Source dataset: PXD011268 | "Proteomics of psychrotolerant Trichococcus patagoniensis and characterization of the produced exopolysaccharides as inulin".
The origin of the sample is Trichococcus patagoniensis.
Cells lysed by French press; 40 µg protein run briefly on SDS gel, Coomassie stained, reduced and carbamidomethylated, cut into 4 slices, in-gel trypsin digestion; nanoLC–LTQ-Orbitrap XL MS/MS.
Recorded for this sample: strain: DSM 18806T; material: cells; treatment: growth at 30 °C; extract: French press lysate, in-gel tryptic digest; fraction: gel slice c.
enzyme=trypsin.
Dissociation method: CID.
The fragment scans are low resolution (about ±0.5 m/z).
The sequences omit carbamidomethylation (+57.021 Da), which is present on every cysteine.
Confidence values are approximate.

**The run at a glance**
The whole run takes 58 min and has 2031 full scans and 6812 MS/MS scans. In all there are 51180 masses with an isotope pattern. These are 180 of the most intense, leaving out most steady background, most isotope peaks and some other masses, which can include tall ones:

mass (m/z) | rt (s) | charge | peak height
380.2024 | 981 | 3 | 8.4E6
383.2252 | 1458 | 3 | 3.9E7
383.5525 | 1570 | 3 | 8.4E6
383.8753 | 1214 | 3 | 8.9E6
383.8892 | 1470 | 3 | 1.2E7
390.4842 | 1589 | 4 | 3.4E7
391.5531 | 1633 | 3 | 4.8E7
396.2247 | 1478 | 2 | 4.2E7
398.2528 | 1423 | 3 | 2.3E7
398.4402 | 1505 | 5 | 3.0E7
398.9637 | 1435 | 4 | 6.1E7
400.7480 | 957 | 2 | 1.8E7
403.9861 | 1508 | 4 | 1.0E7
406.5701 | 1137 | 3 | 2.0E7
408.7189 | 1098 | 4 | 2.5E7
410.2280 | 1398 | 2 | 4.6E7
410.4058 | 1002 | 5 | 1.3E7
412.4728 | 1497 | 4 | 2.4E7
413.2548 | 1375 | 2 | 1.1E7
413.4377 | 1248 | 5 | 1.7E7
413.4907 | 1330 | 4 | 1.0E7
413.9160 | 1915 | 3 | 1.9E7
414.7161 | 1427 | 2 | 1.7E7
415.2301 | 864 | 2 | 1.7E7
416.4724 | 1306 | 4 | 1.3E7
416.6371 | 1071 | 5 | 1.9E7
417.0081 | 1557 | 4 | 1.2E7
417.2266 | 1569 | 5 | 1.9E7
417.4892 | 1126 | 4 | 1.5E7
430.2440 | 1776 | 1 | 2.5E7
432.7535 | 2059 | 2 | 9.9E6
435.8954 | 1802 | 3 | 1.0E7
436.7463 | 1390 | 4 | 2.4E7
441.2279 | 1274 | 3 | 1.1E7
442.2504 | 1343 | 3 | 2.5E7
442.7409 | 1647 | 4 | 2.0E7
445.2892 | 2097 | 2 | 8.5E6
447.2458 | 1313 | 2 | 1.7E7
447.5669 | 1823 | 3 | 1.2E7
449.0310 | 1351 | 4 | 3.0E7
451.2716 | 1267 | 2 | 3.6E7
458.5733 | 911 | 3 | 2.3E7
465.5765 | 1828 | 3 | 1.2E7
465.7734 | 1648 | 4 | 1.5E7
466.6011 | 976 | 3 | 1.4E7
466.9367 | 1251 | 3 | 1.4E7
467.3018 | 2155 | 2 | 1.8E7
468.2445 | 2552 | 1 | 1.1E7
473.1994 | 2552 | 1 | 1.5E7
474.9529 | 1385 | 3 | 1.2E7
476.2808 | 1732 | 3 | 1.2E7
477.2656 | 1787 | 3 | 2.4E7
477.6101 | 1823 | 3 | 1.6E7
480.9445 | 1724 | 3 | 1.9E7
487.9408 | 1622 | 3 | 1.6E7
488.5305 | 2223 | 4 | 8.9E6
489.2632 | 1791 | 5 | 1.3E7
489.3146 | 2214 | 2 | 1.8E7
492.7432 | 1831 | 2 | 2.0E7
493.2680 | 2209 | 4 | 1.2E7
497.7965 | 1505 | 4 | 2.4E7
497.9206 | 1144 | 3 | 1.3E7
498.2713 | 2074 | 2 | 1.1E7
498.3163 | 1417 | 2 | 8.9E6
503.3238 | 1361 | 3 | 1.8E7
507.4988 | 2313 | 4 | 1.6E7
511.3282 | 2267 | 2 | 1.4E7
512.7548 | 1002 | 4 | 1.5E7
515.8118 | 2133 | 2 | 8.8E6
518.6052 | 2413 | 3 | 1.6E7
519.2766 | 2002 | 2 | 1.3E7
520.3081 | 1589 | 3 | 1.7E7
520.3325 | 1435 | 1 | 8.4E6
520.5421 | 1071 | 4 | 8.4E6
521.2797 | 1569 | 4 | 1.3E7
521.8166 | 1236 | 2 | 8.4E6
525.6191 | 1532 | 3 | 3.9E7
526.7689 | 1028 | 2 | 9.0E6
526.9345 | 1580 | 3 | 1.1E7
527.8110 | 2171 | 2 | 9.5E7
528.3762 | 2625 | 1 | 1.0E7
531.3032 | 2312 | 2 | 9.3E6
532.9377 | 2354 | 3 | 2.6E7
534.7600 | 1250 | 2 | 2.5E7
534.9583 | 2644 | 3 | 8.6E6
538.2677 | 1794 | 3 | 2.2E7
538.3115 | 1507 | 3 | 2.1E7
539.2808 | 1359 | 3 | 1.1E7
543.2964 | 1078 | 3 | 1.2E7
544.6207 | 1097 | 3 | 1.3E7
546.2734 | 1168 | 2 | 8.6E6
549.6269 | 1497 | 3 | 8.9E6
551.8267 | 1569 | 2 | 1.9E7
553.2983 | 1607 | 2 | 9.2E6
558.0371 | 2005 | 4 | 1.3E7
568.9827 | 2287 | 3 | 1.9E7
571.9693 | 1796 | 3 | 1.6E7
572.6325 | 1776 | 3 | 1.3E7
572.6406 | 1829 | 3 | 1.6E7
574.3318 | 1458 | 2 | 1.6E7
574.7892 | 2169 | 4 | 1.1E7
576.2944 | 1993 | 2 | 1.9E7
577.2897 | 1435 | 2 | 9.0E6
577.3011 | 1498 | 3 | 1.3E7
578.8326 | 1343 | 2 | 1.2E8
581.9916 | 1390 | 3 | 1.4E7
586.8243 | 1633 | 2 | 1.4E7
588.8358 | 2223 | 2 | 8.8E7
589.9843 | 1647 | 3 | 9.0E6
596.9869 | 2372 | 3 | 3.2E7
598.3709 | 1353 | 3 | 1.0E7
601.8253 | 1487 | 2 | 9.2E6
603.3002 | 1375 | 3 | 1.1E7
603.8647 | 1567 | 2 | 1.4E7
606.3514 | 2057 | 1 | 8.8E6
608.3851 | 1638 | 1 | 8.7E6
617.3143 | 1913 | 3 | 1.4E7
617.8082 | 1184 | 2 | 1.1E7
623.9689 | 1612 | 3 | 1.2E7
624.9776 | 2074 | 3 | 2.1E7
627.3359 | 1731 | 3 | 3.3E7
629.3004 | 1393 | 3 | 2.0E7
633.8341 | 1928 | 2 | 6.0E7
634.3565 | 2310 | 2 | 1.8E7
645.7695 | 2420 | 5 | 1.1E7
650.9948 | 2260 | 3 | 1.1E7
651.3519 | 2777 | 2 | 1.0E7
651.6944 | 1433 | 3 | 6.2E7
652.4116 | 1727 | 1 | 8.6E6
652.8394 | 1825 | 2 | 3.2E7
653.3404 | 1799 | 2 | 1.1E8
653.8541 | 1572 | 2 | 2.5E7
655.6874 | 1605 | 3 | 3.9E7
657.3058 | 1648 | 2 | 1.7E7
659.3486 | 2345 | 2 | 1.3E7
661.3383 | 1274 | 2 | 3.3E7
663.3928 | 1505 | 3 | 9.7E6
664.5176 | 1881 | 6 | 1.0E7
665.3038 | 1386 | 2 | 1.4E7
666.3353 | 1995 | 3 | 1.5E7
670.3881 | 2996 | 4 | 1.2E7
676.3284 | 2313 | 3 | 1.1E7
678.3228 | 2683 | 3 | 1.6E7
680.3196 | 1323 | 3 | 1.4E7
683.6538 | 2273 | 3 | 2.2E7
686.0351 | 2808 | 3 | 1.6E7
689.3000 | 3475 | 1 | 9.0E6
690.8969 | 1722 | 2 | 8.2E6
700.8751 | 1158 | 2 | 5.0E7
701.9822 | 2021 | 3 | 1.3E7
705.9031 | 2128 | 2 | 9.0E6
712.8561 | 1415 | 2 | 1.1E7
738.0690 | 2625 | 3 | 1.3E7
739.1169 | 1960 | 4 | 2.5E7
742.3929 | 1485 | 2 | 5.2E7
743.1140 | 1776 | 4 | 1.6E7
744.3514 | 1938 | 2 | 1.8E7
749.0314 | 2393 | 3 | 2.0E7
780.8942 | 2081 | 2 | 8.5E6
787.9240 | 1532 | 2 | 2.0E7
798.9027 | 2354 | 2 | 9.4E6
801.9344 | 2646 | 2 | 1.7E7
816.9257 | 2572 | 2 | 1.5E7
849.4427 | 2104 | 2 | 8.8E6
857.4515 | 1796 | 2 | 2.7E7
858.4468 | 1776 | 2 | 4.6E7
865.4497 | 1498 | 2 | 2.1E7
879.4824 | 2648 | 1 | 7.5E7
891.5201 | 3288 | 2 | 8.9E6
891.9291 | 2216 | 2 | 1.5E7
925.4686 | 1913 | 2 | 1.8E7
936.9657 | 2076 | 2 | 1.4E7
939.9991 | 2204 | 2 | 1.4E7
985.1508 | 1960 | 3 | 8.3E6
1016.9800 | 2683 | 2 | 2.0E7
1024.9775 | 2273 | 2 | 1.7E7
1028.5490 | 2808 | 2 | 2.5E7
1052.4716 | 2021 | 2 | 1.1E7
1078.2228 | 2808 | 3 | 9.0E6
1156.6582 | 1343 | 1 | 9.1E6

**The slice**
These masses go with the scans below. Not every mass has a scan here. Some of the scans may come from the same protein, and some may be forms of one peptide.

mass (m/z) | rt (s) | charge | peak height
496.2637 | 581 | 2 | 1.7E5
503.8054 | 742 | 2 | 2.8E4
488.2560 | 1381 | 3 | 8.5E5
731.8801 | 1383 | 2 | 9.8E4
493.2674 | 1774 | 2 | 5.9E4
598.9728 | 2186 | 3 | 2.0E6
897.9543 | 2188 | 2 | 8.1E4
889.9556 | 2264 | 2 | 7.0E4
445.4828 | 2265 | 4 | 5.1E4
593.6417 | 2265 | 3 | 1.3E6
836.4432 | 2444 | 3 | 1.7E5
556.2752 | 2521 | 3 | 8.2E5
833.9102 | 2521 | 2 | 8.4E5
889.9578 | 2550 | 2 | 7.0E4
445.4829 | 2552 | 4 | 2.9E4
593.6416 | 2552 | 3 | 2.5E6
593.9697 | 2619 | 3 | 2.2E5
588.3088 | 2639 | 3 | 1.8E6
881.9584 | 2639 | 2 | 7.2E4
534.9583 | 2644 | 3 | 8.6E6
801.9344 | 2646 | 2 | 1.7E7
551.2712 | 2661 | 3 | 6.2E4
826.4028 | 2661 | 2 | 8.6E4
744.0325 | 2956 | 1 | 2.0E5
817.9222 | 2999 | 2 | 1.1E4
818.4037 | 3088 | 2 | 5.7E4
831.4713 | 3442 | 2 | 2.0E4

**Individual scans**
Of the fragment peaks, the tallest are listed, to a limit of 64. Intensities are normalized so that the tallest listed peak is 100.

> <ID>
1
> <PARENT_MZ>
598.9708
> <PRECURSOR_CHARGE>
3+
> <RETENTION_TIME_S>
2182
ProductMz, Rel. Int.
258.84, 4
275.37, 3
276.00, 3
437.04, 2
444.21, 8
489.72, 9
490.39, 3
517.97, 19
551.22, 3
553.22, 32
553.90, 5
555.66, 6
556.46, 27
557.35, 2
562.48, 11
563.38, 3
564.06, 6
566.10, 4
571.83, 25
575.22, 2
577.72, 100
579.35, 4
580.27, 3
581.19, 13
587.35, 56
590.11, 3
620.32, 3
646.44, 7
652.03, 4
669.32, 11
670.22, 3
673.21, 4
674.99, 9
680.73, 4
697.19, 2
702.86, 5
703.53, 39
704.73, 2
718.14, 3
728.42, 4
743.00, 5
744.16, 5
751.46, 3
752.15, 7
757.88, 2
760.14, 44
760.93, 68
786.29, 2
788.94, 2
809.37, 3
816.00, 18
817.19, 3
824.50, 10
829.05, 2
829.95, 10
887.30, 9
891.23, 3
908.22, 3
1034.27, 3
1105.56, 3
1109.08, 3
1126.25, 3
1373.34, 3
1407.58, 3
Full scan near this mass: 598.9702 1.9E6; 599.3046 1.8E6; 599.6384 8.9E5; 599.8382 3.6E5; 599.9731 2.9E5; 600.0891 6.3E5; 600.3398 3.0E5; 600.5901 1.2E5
Putative peptide: M(ox)QNGGWAFAM(ox)IPAIKK
Estimated confidence: 99%
Source protein: PTS system IID component (Man family) (C8U37_10883, A0A2T5IL09)
Peaks accounted for:
ion	m/z
y_5	556.46
y_6	669.32
y_8	887.30
y_8(2+)	444.21
y_9(2+)	517.97
y_10	1105.56
y_10(2+)	553.22
y_11(2+)	646.44
y_12(2+)	674.99
y_13(2+)	703.53
y_14(2+)	760.14
y_15(2+)	824.50
b_2	276.00
b_8	908.22
b_10	1126.25
b_11(2+)	620.32
b_13	1407.58
b_2-17	258.84
b_7-17	744.16
b_8-17	891.23
b_15-18(2+) or y_15-17(2+)	816.00
y_5+i	557.35
y_6+i	670.22

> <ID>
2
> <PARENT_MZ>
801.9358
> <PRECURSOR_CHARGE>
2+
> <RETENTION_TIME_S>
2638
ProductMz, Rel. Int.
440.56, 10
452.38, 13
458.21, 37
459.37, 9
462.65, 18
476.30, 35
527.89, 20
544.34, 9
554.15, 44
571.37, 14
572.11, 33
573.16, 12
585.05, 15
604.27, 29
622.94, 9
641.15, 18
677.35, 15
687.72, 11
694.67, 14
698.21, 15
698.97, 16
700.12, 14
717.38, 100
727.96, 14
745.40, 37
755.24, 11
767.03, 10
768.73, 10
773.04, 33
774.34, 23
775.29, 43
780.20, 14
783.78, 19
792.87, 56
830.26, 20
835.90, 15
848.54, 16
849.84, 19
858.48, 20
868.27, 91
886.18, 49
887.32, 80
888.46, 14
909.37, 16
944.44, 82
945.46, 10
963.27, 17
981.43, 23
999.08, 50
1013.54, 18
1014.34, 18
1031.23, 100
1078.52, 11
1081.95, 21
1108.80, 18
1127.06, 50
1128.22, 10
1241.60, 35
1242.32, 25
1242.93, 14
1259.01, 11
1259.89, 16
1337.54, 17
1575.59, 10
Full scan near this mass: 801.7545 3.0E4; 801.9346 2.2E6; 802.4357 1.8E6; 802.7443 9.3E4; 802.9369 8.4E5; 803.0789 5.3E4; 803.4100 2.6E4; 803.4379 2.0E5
Putative peptide: ITEDLSGGILQDLTK
Estimated confidence: 99%
Source protein: PTS system IID component (Man family) (C8U37_10883, A0A2T5IL09)
Peaks accounted for:
ion	m/z
y_4	476.30
y_5	604.27
y_6	717.38
y_7	830.26
y_8	887.32
y_9	944.44
y_10	1031.23
y_13(2+)	694.67
y_14(2+)	745.40
b_5	572.11
b_8	773.04
b_9	886.18
b_12	1242.32
y_10-17	1014.34
b_5-18	554.15
b_6-18	641.15
b_7-18	698.21
b_8-18	755.24
b_9-18	868.27
b_10-18	981.43
b_13-18	1337.54
precursor-18(2+)	792.87
b_5+i	573.16
y_8+i	888.46
y_9+i	945.46

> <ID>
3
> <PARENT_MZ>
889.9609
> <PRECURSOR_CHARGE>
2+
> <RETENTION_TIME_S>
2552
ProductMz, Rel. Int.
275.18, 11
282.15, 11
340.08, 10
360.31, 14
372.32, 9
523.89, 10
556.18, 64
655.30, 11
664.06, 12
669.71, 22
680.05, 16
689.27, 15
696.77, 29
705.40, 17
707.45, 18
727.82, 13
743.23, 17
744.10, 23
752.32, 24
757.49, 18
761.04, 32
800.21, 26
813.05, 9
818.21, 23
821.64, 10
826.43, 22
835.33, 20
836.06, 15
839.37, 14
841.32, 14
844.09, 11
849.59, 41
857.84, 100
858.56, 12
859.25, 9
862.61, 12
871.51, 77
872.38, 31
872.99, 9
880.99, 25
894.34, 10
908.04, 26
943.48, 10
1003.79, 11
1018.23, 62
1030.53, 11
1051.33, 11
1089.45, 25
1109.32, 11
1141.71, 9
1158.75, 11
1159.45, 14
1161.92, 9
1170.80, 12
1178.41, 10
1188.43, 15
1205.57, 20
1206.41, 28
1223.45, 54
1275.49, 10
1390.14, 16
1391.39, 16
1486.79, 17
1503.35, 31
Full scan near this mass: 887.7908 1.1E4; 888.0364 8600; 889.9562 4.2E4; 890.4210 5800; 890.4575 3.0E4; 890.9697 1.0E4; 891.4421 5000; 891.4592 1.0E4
Relative to scan 1, the neutral mass is about 15.98 Da lighter. Shared peaks include that scan's b_8 and y_5. Moved by the same mass, divided by the ion's charge: scan 1's b_13 to 1391.39, y_8 to 871.51, y_10 to 1089.45, y_14(2+) to 752.32.
Putative peptide: M(ox)QNGGWAFAMIPAIKK
Estimated confidence: 99%
Source protein: PTS system IID component (Man family) (C8U37_10883, A0A2T5IL09)
Peaks accounted for:
ion	m/z
y_2	275.18
y_5	556.18
y_7	800.21
y_8	871.51
y_9	1018.23
y_10	1089.45
y_11	1275.49
y_14	1503.35
y_14(2+)	752.32
b_7	761.04
b_8	908.04
b_11	1223.45
b_13	1391.39
b_7-18	743.23
b_7-17	744.10
b_11-17	1206.41
precursor-18(2+)	880.99
y_8+i	872.38

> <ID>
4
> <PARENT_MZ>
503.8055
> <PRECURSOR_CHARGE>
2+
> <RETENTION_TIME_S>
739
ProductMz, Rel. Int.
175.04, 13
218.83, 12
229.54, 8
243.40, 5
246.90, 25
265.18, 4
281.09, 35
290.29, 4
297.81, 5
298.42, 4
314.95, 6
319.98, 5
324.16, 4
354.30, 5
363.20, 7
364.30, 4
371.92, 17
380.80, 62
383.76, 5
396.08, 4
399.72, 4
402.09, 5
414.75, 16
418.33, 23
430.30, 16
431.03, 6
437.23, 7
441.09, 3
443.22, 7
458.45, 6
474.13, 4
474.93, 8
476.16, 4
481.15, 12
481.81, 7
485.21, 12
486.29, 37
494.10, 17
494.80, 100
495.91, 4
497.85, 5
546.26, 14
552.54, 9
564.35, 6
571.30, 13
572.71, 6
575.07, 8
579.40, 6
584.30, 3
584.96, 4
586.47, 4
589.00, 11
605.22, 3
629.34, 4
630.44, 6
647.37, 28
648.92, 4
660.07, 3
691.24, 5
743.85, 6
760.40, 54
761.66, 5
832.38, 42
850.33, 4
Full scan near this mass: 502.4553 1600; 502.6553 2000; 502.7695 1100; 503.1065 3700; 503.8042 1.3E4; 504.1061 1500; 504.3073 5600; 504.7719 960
Putative peptide: FVLTKKDR
Estimated confidence: 99%
Source protein: PTS system IID component (Man family) (C8U37_10883, A0A2T5IL09)
Peaks accounted for:
ion	m/z
y_1	175.04
y_3	418.33
y_4	546.26
y_5	647.37
y_5(2+)	324.16
y_6	760.40
y_6(2+)	380.80
y_7(2+)	430.30
b_7	832.38
y_5-18	629.34
b_4-18	443.22
b_5-18	571.30
precursor-18(2+)	494.80

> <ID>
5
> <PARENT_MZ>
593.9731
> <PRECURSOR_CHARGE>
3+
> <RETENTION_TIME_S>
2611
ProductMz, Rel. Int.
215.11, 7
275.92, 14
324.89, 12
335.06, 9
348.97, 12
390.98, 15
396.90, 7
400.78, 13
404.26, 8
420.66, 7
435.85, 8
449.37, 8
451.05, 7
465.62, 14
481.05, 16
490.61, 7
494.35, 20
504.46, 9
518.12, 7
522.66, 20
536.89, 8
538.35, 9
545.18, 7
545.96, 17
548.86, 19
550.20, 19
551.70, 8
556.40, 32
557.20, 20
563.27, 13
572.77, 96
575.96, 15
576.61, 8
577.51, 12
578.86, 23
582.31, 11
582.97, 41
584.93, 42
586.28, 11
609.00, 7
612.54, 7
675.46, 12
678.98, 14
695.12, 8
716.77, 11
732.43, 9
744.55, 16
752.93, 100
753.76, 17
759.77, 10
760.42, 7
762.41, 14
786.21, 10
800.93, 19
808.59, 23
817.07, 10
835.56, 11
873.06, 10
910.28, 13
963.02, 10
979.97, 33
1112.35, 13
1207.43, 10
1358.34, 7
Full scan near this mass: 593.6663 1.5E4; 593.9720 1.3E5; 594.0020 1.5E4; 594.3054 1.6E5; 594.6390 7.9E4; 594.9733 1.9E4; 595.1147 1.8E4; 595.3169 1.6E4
Compared with scan 1, this peptide measures about 14.99 Da lighter. Shared peaks include scan 1's b_2. Moved by the same mass, divided by the ion's charge: that scan's b_11(2+) to 612.54, y_14(2+) to 752.93, y_15(2+) to 817.07.
Putative peptide: M(ox)QN(deam)GGWAFAMIPAIKK
Estimated confidence: 98%
Source protein: PTS system IID component (Man family) (C8U37_10883, A0A2T5IL09)
Peaks accounted for:
ion	m/z
y_7(2+)	400.78
y_14(2+)	752.93
y_15(2+)	817.07
b_2	275.92
b_3	390.98
b_7	762.41
b_9(2+)	490.61
b_11(2+)	612.54
y_5-18	538.35
y_5 or b_10(2+)	556.40
b_15-18(2+) or y_15-17(2+)	808.59

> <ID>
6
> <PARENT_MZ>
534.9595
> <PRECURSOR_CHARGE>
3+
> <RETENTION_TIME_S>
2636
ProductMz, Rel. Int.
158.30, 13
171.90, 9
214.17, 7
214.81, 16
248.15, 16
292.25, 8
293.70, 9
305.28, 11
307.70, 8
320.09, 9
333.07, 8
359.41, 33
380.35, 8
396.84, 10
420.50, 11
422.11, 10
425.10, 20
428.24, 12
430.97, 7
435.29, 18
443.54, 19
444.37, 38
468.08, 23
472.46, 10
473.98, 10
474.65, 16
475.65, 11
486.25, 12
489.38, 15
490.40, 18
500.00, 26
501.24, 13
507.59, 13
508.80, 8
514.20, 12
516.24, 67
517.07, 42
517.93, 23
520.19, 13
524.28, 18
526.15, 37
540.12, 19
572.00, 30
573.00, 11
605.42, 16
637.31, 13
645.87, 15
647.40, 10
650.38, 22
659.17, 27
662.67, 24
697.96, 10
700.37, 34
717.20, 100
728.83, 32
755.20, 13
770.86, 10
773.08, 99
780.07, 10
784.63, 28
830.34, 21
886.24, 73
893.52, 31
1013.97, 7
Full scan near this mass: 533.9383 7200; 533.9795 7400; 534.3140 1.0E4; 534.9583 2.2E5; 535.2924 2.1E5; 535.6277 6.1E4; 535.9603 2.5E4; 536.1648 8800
Same neutral mass as scan 2, in a different charge state and at about the same time. Shared peaks include scan 2's b_8, b_9, y_6 and y_7.
Putative peptide: ITEDLSGGILQDLTK
Estimated confidence: 99%
Source protein: PTS system IID component (Man family) (C8U37_10883, A0A2T5IL09)
Peaks accounted for:
ion	m/z
y_6	717.20
y_7	830.34
y_8(2+)	444.37
y_10(2+)	516.24
b_6	659.17
b_8	773.08
b_9	886.24
b_9(2+)	443.54
b_10(2+)	500.00
b_14(2+)	728.83
b_8-18	755.20
a_4	430.97

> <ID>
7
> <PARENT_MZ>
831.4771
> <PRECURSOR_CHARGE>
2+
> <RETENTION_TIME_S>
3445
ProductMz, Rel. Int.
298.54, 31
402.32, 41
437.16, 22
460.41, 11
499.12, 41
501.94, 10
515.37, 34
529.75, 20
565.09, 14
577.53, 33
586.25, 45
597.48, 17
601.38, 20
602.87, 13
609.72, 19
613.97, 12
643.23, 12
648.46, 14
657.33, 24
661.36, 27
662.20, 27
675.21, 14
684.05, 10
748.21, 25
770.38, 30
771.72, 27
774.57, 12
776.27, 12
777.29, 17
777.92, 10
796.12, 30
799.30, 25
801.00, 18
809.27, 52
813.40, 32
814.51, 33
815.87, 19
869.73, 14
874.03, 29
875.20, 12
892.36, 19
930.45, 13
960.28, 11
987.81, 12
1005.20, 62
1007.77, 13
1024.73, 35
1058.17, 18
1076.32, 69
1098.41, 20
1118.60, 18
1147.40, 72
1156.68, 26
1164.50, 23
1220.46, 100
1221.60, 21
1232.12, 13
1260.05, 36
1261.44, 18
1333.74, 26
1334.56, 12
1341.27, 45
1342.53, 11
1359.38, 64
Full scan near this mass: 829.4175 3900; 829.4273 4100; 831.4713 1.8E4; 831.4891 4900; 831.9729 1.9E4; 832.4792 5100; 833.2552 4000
Putative peptide: GASILGM(ox)FVLAALVQR
Estimated confidence: 99%
Source protein: PTS system IID component (Man family) (C8U37_10883, A0A2T5IL09)
Peaks accounted for:
ion	m/z
y_3	402.32
y_4	515.37
y_5	586.25
y_6	657.33
y_7	770.38
y_11	1220.46
y_12	1333.74
b_6	499.12
b_9	892.36
b_10	1005.20
b_11	1076.32
b_12	1147.40
b_14	1359.38
y_11+i	1221.60
y_12+i	1334.56

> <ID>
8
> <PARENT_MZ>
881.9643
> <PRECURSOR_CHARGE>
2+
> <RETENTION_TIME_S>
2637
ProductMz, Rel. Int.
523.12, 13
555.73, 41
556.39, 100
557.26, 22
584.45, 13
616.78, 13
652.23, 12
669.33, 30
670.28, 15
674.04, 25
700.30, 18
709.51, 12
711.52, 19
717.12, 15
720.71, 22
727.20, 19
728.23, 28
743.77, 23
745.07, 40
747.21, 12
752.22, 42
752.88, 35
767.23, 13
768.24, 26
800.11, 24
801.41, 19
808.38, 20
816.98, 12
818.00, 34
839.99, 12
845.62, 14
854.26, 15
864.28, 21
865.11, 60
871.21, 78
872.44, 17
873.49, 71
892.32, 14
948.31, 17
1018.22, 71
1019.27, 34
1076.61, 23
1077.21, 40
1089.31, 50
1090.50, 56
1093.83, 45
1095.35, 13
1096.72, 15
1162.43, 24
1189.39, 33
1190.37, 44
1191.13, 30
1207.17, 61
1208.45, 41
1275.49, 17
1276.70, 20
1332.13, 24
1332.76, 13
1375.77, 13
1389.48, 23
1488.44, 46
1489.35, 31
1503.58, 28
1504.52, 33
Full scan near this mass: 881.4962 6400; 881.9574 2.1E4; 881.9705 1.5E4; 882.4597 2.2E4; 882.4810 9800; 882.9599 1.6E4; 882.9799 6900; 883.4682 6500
Relative to scan 3, this peptide measures about 15.99 Da lighter. The peaks in common include scan 3's y_5, y_7, y_8, y_9, y_10, y_11, y_14 and y_14(2+). Shifted by that mass: that scan's b_7 to 745.07, b_8 to 892.32, b_11 to 1207.17.
Putative peptide: MQNGGWAFAMIPAIKK
Estimated confidence: 99%
Source protein: PTS system IID component (Man family) (C8U37_10883, A0A2T5IL09)
Peaks accounted for:
ion	m/z
y_5	556.39
y_6	669.33
y_7	800.11
y_8	871.21
y_9	1018.22
y_10	1089.31
y_11	1275.49
y_13	1389.48
y_14	1503.58
y_14(2+)	752.22
b_6	674.04
b_7	745.07
b_8	892.32
b_11	1207.17
b_14	1488.44
y_6-17	652.23
y_8-17	854.26
b_7-18	727.20
b_7-17	728.23
a_7	717.12
y_5+i	557.26
y_6+i	670.28
y_9+i	1019.27
b_14+i	1489.35
y_14+i	1504.52

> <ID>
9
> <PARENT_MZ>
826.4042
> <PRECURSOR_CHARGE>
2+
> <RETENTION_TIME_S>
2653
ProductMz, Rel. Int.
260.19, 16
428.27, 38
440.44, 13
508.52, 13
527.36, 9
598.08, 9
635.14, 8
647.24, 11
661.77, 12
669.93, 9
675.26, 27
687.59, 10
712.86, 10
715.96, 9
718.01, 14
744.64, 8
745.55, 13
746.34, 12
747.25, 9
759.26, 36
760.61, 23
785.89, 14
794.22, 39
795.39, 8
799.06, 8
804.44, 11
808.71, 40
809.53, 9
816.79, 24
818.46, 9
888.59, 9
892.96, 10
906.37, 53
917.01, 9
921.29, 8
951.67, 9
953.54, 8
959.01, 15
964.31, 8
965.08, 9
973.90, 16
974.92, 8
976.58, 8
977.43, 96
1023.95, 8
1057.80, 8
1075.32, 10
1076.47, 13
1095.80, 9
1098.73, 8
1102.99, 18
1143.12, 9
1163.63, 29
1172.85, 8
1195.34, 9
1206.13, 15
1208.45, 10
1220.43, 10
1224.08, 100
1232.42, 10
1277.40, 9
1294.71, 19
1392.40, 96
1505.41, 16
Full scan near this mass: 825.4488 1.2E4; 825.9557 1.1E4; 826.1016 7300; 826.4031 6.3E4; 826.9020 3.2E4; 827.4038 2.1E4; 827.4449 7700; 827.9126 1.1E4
Putative peptide: MQN(deam)GGWAFAM(ox)IPAIK
Estimated confidence: 95%
Source protein: PTS system IID component (Man family) (C8U37_10883, A0A2T5IL09)
Peaks accounted for:
ion	m/z
y_2	260.19
y_4	428.27
y_7	759.26
y_8	906.37
y_9	977.43
y_10	1163.63
y_11	1220.43
y_12	1277.40
b_6	675.26
b_9	964.31
b_14	1505.41
a_6	647.24
y_13 or b_13	1392.40

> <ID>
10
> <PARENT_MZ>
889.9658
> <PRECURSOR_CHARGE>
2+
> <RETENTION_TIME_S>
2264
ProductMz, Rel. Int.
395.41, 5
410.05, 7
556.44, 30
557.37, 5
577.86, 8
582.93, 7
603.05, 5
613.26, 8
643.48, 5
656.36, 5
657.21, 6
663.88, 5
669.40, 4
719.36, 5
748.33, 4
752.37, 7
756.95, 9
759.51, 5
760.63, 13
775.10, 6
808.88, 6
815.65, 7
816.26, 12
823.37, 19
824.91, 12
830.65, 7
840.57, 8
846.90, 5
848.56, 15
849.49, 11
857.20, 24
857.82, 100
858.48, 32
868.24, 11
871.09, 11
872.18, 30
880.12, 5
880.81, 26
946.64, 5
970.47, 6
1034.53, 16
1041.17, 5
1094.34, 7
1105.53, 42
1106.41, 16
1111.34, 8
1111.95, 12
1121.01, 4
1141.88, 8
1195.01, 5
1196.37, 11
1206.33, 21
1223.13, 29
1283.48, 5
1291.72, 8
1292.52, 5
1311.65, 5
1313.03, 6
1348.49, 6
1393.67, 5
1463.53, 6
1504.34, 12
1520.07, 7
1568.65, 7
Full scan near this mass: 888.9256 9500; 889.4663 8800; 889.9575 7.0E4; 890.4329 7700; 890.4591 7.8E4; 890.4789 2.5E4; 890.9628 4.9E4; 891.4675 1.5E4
Relative to scan 1, this peptide measures about 15.97 Da lighter. Recurring here: that scan's y_5, y_6, y_10 and y_14(2+).
Putative peptide: MQNGGWAFAM(ox)IPAIKK
Estimated confidence: 99%
Source protein: PTS system IID component (Man family) (C8U37_10883, A0A2T5IL09)
Peaks accounted for:
ion	m/z
y_5	556.44
y_6	669.40
y_7	816.26
y_9	1034.53
y_10	1105.53
y_11	1291.72
y_12	1348.49
y_14(2+)	760.63
b_11	1223.13
b_14	1504.34
b_6-17	657.21
b_11-17	1206.33
precursor-18(2+)	880.81
y_5+i	557.37
y_10+i	1106.41

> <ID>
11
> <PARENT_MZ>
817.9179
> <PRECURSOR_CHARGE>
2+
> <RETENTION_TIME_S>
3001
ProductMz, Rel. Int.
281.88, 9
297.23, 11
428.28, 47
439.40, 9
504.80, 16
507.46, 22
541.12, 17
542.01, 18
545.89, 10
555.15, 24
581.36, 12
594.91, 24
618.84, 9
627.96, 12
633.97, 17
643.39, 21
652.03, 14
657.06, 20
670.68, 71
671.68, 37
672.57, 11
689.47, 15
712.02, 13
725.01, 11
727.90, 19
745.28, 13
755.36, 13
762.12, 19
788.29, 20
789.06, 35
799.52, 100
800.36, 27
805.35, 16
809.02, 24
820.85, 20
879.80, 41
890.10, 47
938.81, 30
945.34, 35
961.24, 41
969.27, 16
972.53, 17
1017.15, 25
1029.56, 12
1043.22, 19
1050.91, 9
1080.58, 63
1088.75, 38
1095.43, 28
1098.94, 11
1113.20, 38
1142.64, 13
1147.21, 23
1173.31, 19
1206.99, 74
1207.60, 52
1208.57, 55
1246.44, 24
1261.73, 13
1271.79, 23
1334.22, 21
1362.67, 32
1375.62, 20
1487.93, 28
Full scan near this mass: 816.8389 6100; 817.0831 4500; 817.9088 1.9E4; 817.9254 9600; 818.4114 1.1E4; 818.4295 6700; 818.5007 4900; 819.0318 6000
Compared with scan 8, this peptide measures about 128.09 Da lighter. The peaks in common include that scan's b_7 and b_11. Shifted by that mass: that scan's y_5 to 428.28 (y_4 here), y_6 to 541.12 (y_5 here), y_9 to 890.10 (y_8 here), y_10 to 961.24 (y_9 here), y_13 to 1261.73 (y_12 here).
Putative peptide: MQNGGWAFAMIPAIK
Estimated confidence: 99%
Source protein: PTS system IID component (Man family) (C8U37_10883, A0A2T5IL09)
Peaks accounted for:
ion	m/z
y_4	428.28
y_5	541.12
y_8	890.10
y_9	961.24
y_12	1261.73
b_7	745.28
b_11	1207.60
b_6-17	657.06
b_9-18	945.34
y_13 or b_13	1375.62
precursor-18(2+)	809.02

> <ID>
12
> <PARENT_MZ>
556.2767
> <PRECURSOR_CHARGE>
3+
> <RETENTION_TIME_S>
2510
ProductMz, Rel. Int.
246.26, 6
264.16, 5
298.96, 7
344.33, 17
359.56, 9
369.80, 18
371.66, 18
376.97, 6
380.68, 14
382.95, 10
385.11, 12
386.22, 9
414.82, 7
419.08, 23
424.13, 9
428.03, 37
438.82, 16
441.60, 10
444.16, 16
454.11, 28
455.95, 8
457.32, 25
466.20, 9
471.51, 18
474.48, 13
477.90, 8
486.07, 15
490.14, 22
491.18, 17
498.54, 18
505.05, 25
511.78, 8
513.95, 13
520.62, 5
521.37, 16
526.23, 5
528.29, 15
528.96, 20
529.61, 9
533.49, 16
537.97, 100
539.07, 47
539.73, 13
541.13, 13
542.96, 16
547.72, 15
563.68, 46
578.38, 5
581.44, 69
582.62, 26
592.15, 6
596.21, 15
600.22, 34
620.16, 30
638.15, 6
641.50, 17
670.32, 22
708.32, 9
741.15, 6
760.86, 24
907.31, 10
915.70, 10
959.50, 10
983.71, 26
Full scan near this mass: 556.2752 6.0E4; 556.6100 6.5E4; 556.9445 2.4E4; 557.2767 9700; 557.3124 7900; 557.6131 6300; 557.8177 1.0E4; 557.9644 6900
Against scan 1, the neutral mass is about 128.08 Da lighter. Recurring here: scan 1's b_11(2+). Shifted by that mass, divided by the ion's charge: scan 1's y_5 to 428.03 (y_4 here), y_9(2+) to 454.11 (y_8(2+) here).
Putative peptide: M(ox)QNGGWAFAM(ox)IPAIK
Estimated confidence: 90%
Source protein: PTS system IID component (Man family) (C8U37_10883, A0A2T5IL09)
Peaks accounted for:
ion	m/z
y_4	428.03
y_8(2+)	454.11
b_9(2+)	490.14
b_10(2+)	563.68
b_11(2+)	620.16
y_6-18	670.32
b_14(2+) or y_14(2+)	760.86

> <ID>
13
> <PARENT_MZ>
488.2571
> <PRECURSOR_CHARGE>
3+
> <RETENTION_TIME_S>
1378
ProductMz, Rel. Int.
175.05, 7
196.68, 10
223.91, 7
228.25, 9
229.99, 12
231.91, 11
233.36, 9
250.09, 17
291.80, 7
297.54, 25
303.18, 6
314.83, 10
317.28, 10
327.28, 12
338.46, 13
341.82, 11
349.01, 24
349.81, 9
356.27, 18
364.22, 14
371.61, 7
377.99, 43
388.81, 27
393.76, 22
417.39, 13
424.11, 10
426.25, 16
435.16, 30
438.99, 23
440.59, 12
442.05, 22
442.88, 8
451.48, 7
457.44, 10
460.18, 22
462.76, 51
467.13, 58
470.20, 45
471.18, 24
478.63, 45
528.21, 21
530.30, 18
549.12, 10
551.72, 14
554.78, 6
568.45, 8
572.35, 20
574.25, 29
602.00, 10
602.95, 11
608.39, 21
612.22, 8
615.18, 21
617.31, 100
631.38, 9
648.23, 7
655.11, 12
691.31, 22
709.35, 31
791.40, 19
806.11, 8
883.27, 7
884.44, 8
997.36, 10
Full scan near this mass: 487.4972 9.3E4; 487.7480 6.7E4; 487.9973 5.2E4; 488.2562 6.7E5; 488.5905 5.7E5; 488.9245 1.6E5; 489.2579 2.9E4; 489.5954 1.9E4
Putative peptide: TKPAEQVEELYR
Estimated confidence: 99%
Source protein: Pyridoxal phosphate homeostasis protein (C8U37_101122, A0A2T5IR39)
Peaks accounted for:
ion	m/z
y_1	175.05
y_3	451.48
y_5	709.35
y_10(2+)	617.31
b_2	229.99
b_3	327.28
b_7(2+)	377.99
b_8	883.27
y_5-18	691.31

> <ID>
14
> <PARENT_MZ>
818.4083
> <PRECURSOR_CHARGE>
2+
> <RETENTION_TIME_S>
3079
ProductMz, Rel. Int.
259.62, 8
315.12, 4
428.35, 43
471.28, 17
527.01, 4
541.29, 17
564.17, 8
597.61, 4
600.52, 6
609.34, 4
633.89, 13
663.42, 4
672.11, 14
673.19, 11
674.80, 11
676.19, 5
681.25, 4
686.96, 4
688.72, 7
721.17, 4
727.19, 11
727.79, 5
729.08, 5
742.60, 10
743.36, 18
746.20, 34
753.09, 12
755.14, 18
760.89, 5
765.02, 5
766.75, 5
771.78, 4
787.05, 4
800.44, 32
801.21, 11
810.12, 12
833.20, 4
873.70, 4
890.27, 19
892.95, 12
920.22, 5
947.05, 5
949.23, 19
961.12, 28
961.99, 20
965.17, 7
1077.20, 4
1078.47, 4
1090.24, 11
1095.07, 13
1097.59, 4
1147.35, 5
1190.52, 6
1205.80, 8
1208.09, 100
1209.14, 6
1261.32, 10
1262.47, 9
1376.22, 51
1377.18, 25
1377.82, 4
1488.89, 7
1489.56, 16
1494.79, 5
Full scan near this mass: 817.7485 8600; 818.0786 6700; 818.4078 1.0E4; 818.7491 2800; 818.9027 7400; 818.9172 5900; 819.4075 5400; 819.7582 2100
Relative to scan 11, this peptide measures about 0.98 Da heavier. Shared peaks include that scan's b_11, y_4, y_5, y_8, y_9 and y_12.
Putative peptide: MQN(deam)GGWAFAMIPAIK
Estimated confidence: 80%
Source protein: PTS system IID component (Man family) (C8U37_10883, A0A2T5IL09), if the peptide is right
Peaks accounted for:
ion	m/z
y_4	428.35
y_5	541.29
y_6	672.11
y_7	743.36
y_8	890.27
y_9	961.12
y_10	1147.35
y_12	1261.32
y_13(2+)	688.72
y_14(2+)	753.09
b_6	674.80
b_7	746.20
b_8	892.95
b_10	1095.07
b_11	1208.09
b_14	1489.56
b_7-17	729.08
b_9-17	947.05
b_10-18	1077.20
b_13 or y_13	1376.22
precursor-17(2+)	810.12
y_9+i	961.99
b_11+i	1209.14
y_12+i	1262.47

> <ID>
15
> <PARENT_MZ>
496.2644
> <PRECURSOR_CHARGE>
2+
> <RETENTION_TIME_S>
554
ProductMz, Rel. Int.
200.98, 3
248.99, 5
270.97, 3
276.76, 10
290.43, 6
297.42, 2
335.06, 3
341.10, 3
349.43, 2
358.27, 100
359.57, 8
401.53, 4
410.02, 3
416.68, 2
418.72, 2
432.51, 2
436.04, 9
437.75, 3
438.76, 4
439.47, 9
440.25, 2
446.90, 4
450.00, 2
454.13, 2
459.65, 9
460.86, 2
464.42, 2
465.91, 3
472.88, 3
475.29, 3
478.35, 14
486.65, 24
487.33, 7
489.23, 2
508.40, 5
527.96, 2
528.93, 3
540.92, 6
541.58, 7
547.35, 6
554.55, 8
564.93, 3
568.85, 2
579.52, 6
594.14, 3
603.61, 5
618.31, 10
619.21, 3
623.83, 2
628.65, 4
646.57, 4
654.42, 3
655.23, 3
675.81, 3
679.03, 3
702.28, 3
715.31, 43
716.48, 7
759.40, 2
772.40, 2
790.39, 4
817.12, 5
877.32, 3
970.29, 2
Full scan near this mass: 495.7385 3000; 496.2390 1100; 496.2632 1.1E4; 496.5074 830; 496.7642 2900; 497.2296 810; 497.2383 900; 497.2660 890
Putative peptide: LYPAKEDR
Estimated confidence: 99%
Source protein: PTS system IID component (Man family) (C8U37_10883, A0A2T5IL09)
Peaks accounted for:
ion	m/z
y_4	547.35
y_5	618.31
y_6	715.31
y_6(2+)	358.27
y_7(2+)	439.47
b_6	702.28
y_5+i	619.21
y_6+i	716.48

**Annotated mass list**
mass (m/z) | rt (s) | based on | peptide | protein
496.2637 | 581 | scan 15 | LYPAKEDR | PTS system IID component (Man family) (A0A2T5IL09)
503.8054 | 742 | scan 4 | FVLTKKDR | PTS system IID component (Man family) (A0A2T5IL09)
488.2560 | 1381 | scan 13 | TKPAEQVEELYR | Pyridoxal phosphate homeostasis protein (A0A2T5IR39)
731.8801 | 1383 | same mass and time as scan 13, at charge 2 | TKPAEQVEELYR | Pyridoxal phosphate homeostasis protein (A0A2T5IR39)
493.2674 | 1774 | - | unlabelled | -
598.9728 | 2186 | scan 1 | M(ox)QNGGWAFAM(ox)IPAIKK | PTS system IID component (Man family) (A0A2T5IL09)
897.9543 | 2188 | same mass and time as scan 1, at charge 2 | M(ox)QNGGWAFAM(ox)IPAIKK | PTS system IID component (Man family) (A0A2T5IL09)
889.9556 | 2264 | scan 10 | MQNGGWAFAM(ox)IPAIKK | PTS system IID component (Man family) (A0A2T5IL09)
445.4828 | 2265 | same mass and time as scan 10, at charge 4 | MQNGGWAFAM(ox)IPAIKK | PTS system IID component (Man family) (A0A2T5IL09)
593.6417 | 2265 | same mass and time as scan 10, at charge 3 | MQNGGWAFAM(ox)IPAIKK | PTS system IID component (Man family) (A0A2T5IL09)
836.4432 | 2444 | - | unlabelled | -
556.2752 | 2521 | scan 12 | M(ox)QNGGWAFAM(ox)IPAIK | PTS system IID component (Man family) (A0A2T5IL09)
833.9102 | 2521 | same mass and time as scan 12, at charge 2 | M(ox)QNGGWAFAM(ox)IPAIK | PTS system IID component (Man family) (A0A2T5IL09)
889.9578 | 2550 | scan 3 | M(ox)QNGGWAFAMIPAIKK | PTS system IID component (Man family) (A0A2T5IL09)
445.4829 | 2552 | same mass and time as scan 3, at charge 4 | M(ox)QNGGWAFAMIPAIKK | PTS system IID component (Man family) (A0A2T5IL09)
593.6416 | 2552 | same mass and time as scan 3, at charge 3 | M(ox)QNGGWAFAMIPAIKK | PTS system IID component (Man family) (A0A2T5IL09)
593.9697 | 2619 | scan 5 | M(ox)QN(deam)GGWAFAMIPAIKK | PTS system IID component (Man family) (A0A2T5IL09)
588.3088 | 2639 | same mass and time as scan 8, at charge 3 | MQNGGWAFAMIPAIKK | PTS system IID component (Man family) (A0A2T5IL09)
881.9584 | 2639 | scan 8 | MQNGGWAFAMIPAIKK | PTS system IID component (Man family) (A0A2T5IL09)
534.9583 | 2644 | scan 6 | ITEDLSGGILQDLTK | PTS system IID component (Man family) (A0A2T5IL09)
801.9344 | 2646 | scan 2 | ITEDLSGGILQDLTK | PTS system IID component (Man family) (A0A2T5IL09)
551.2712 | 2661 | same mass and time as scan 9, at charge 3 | MQN(deam)GGWAFAM(ox)IPAIK | PTS system IID component (Man family) (A0A2T5IL09)
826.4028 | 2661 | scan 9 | MQN(deam)GGWAFAM(ox)IPAIK | PTS system IID component (Man family) (A0A2T5IL09)
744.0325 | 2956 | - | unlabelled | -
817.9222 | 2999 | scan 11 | MQNGGWAFAMIPAIK | PTS system IID component (Man family) (A0A2T5IL09)
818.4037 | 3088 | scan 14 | MQN(deam)GGWAFAMIPAIK (uncertain) | PTS system IID component (Man family) (A0A2T5IL09), if the peptide is right
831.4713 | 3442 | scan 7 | GASILGM(ox)FVLAALVQR | PTS system IID component (Man family) (A0A2T5IL09)

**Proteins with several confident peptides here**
- Scans 1, 2, 3, 4, 5, 6, 7, 8, 9, 10, 11, 12 and 15: 6 peptides of PTS system IID component (Man family) (C8U37_10883, A0A2T5IL09). These scans cover residues 10-17, 36-59 and 174-204 of its 308 residues. Scan 14 may belong here too.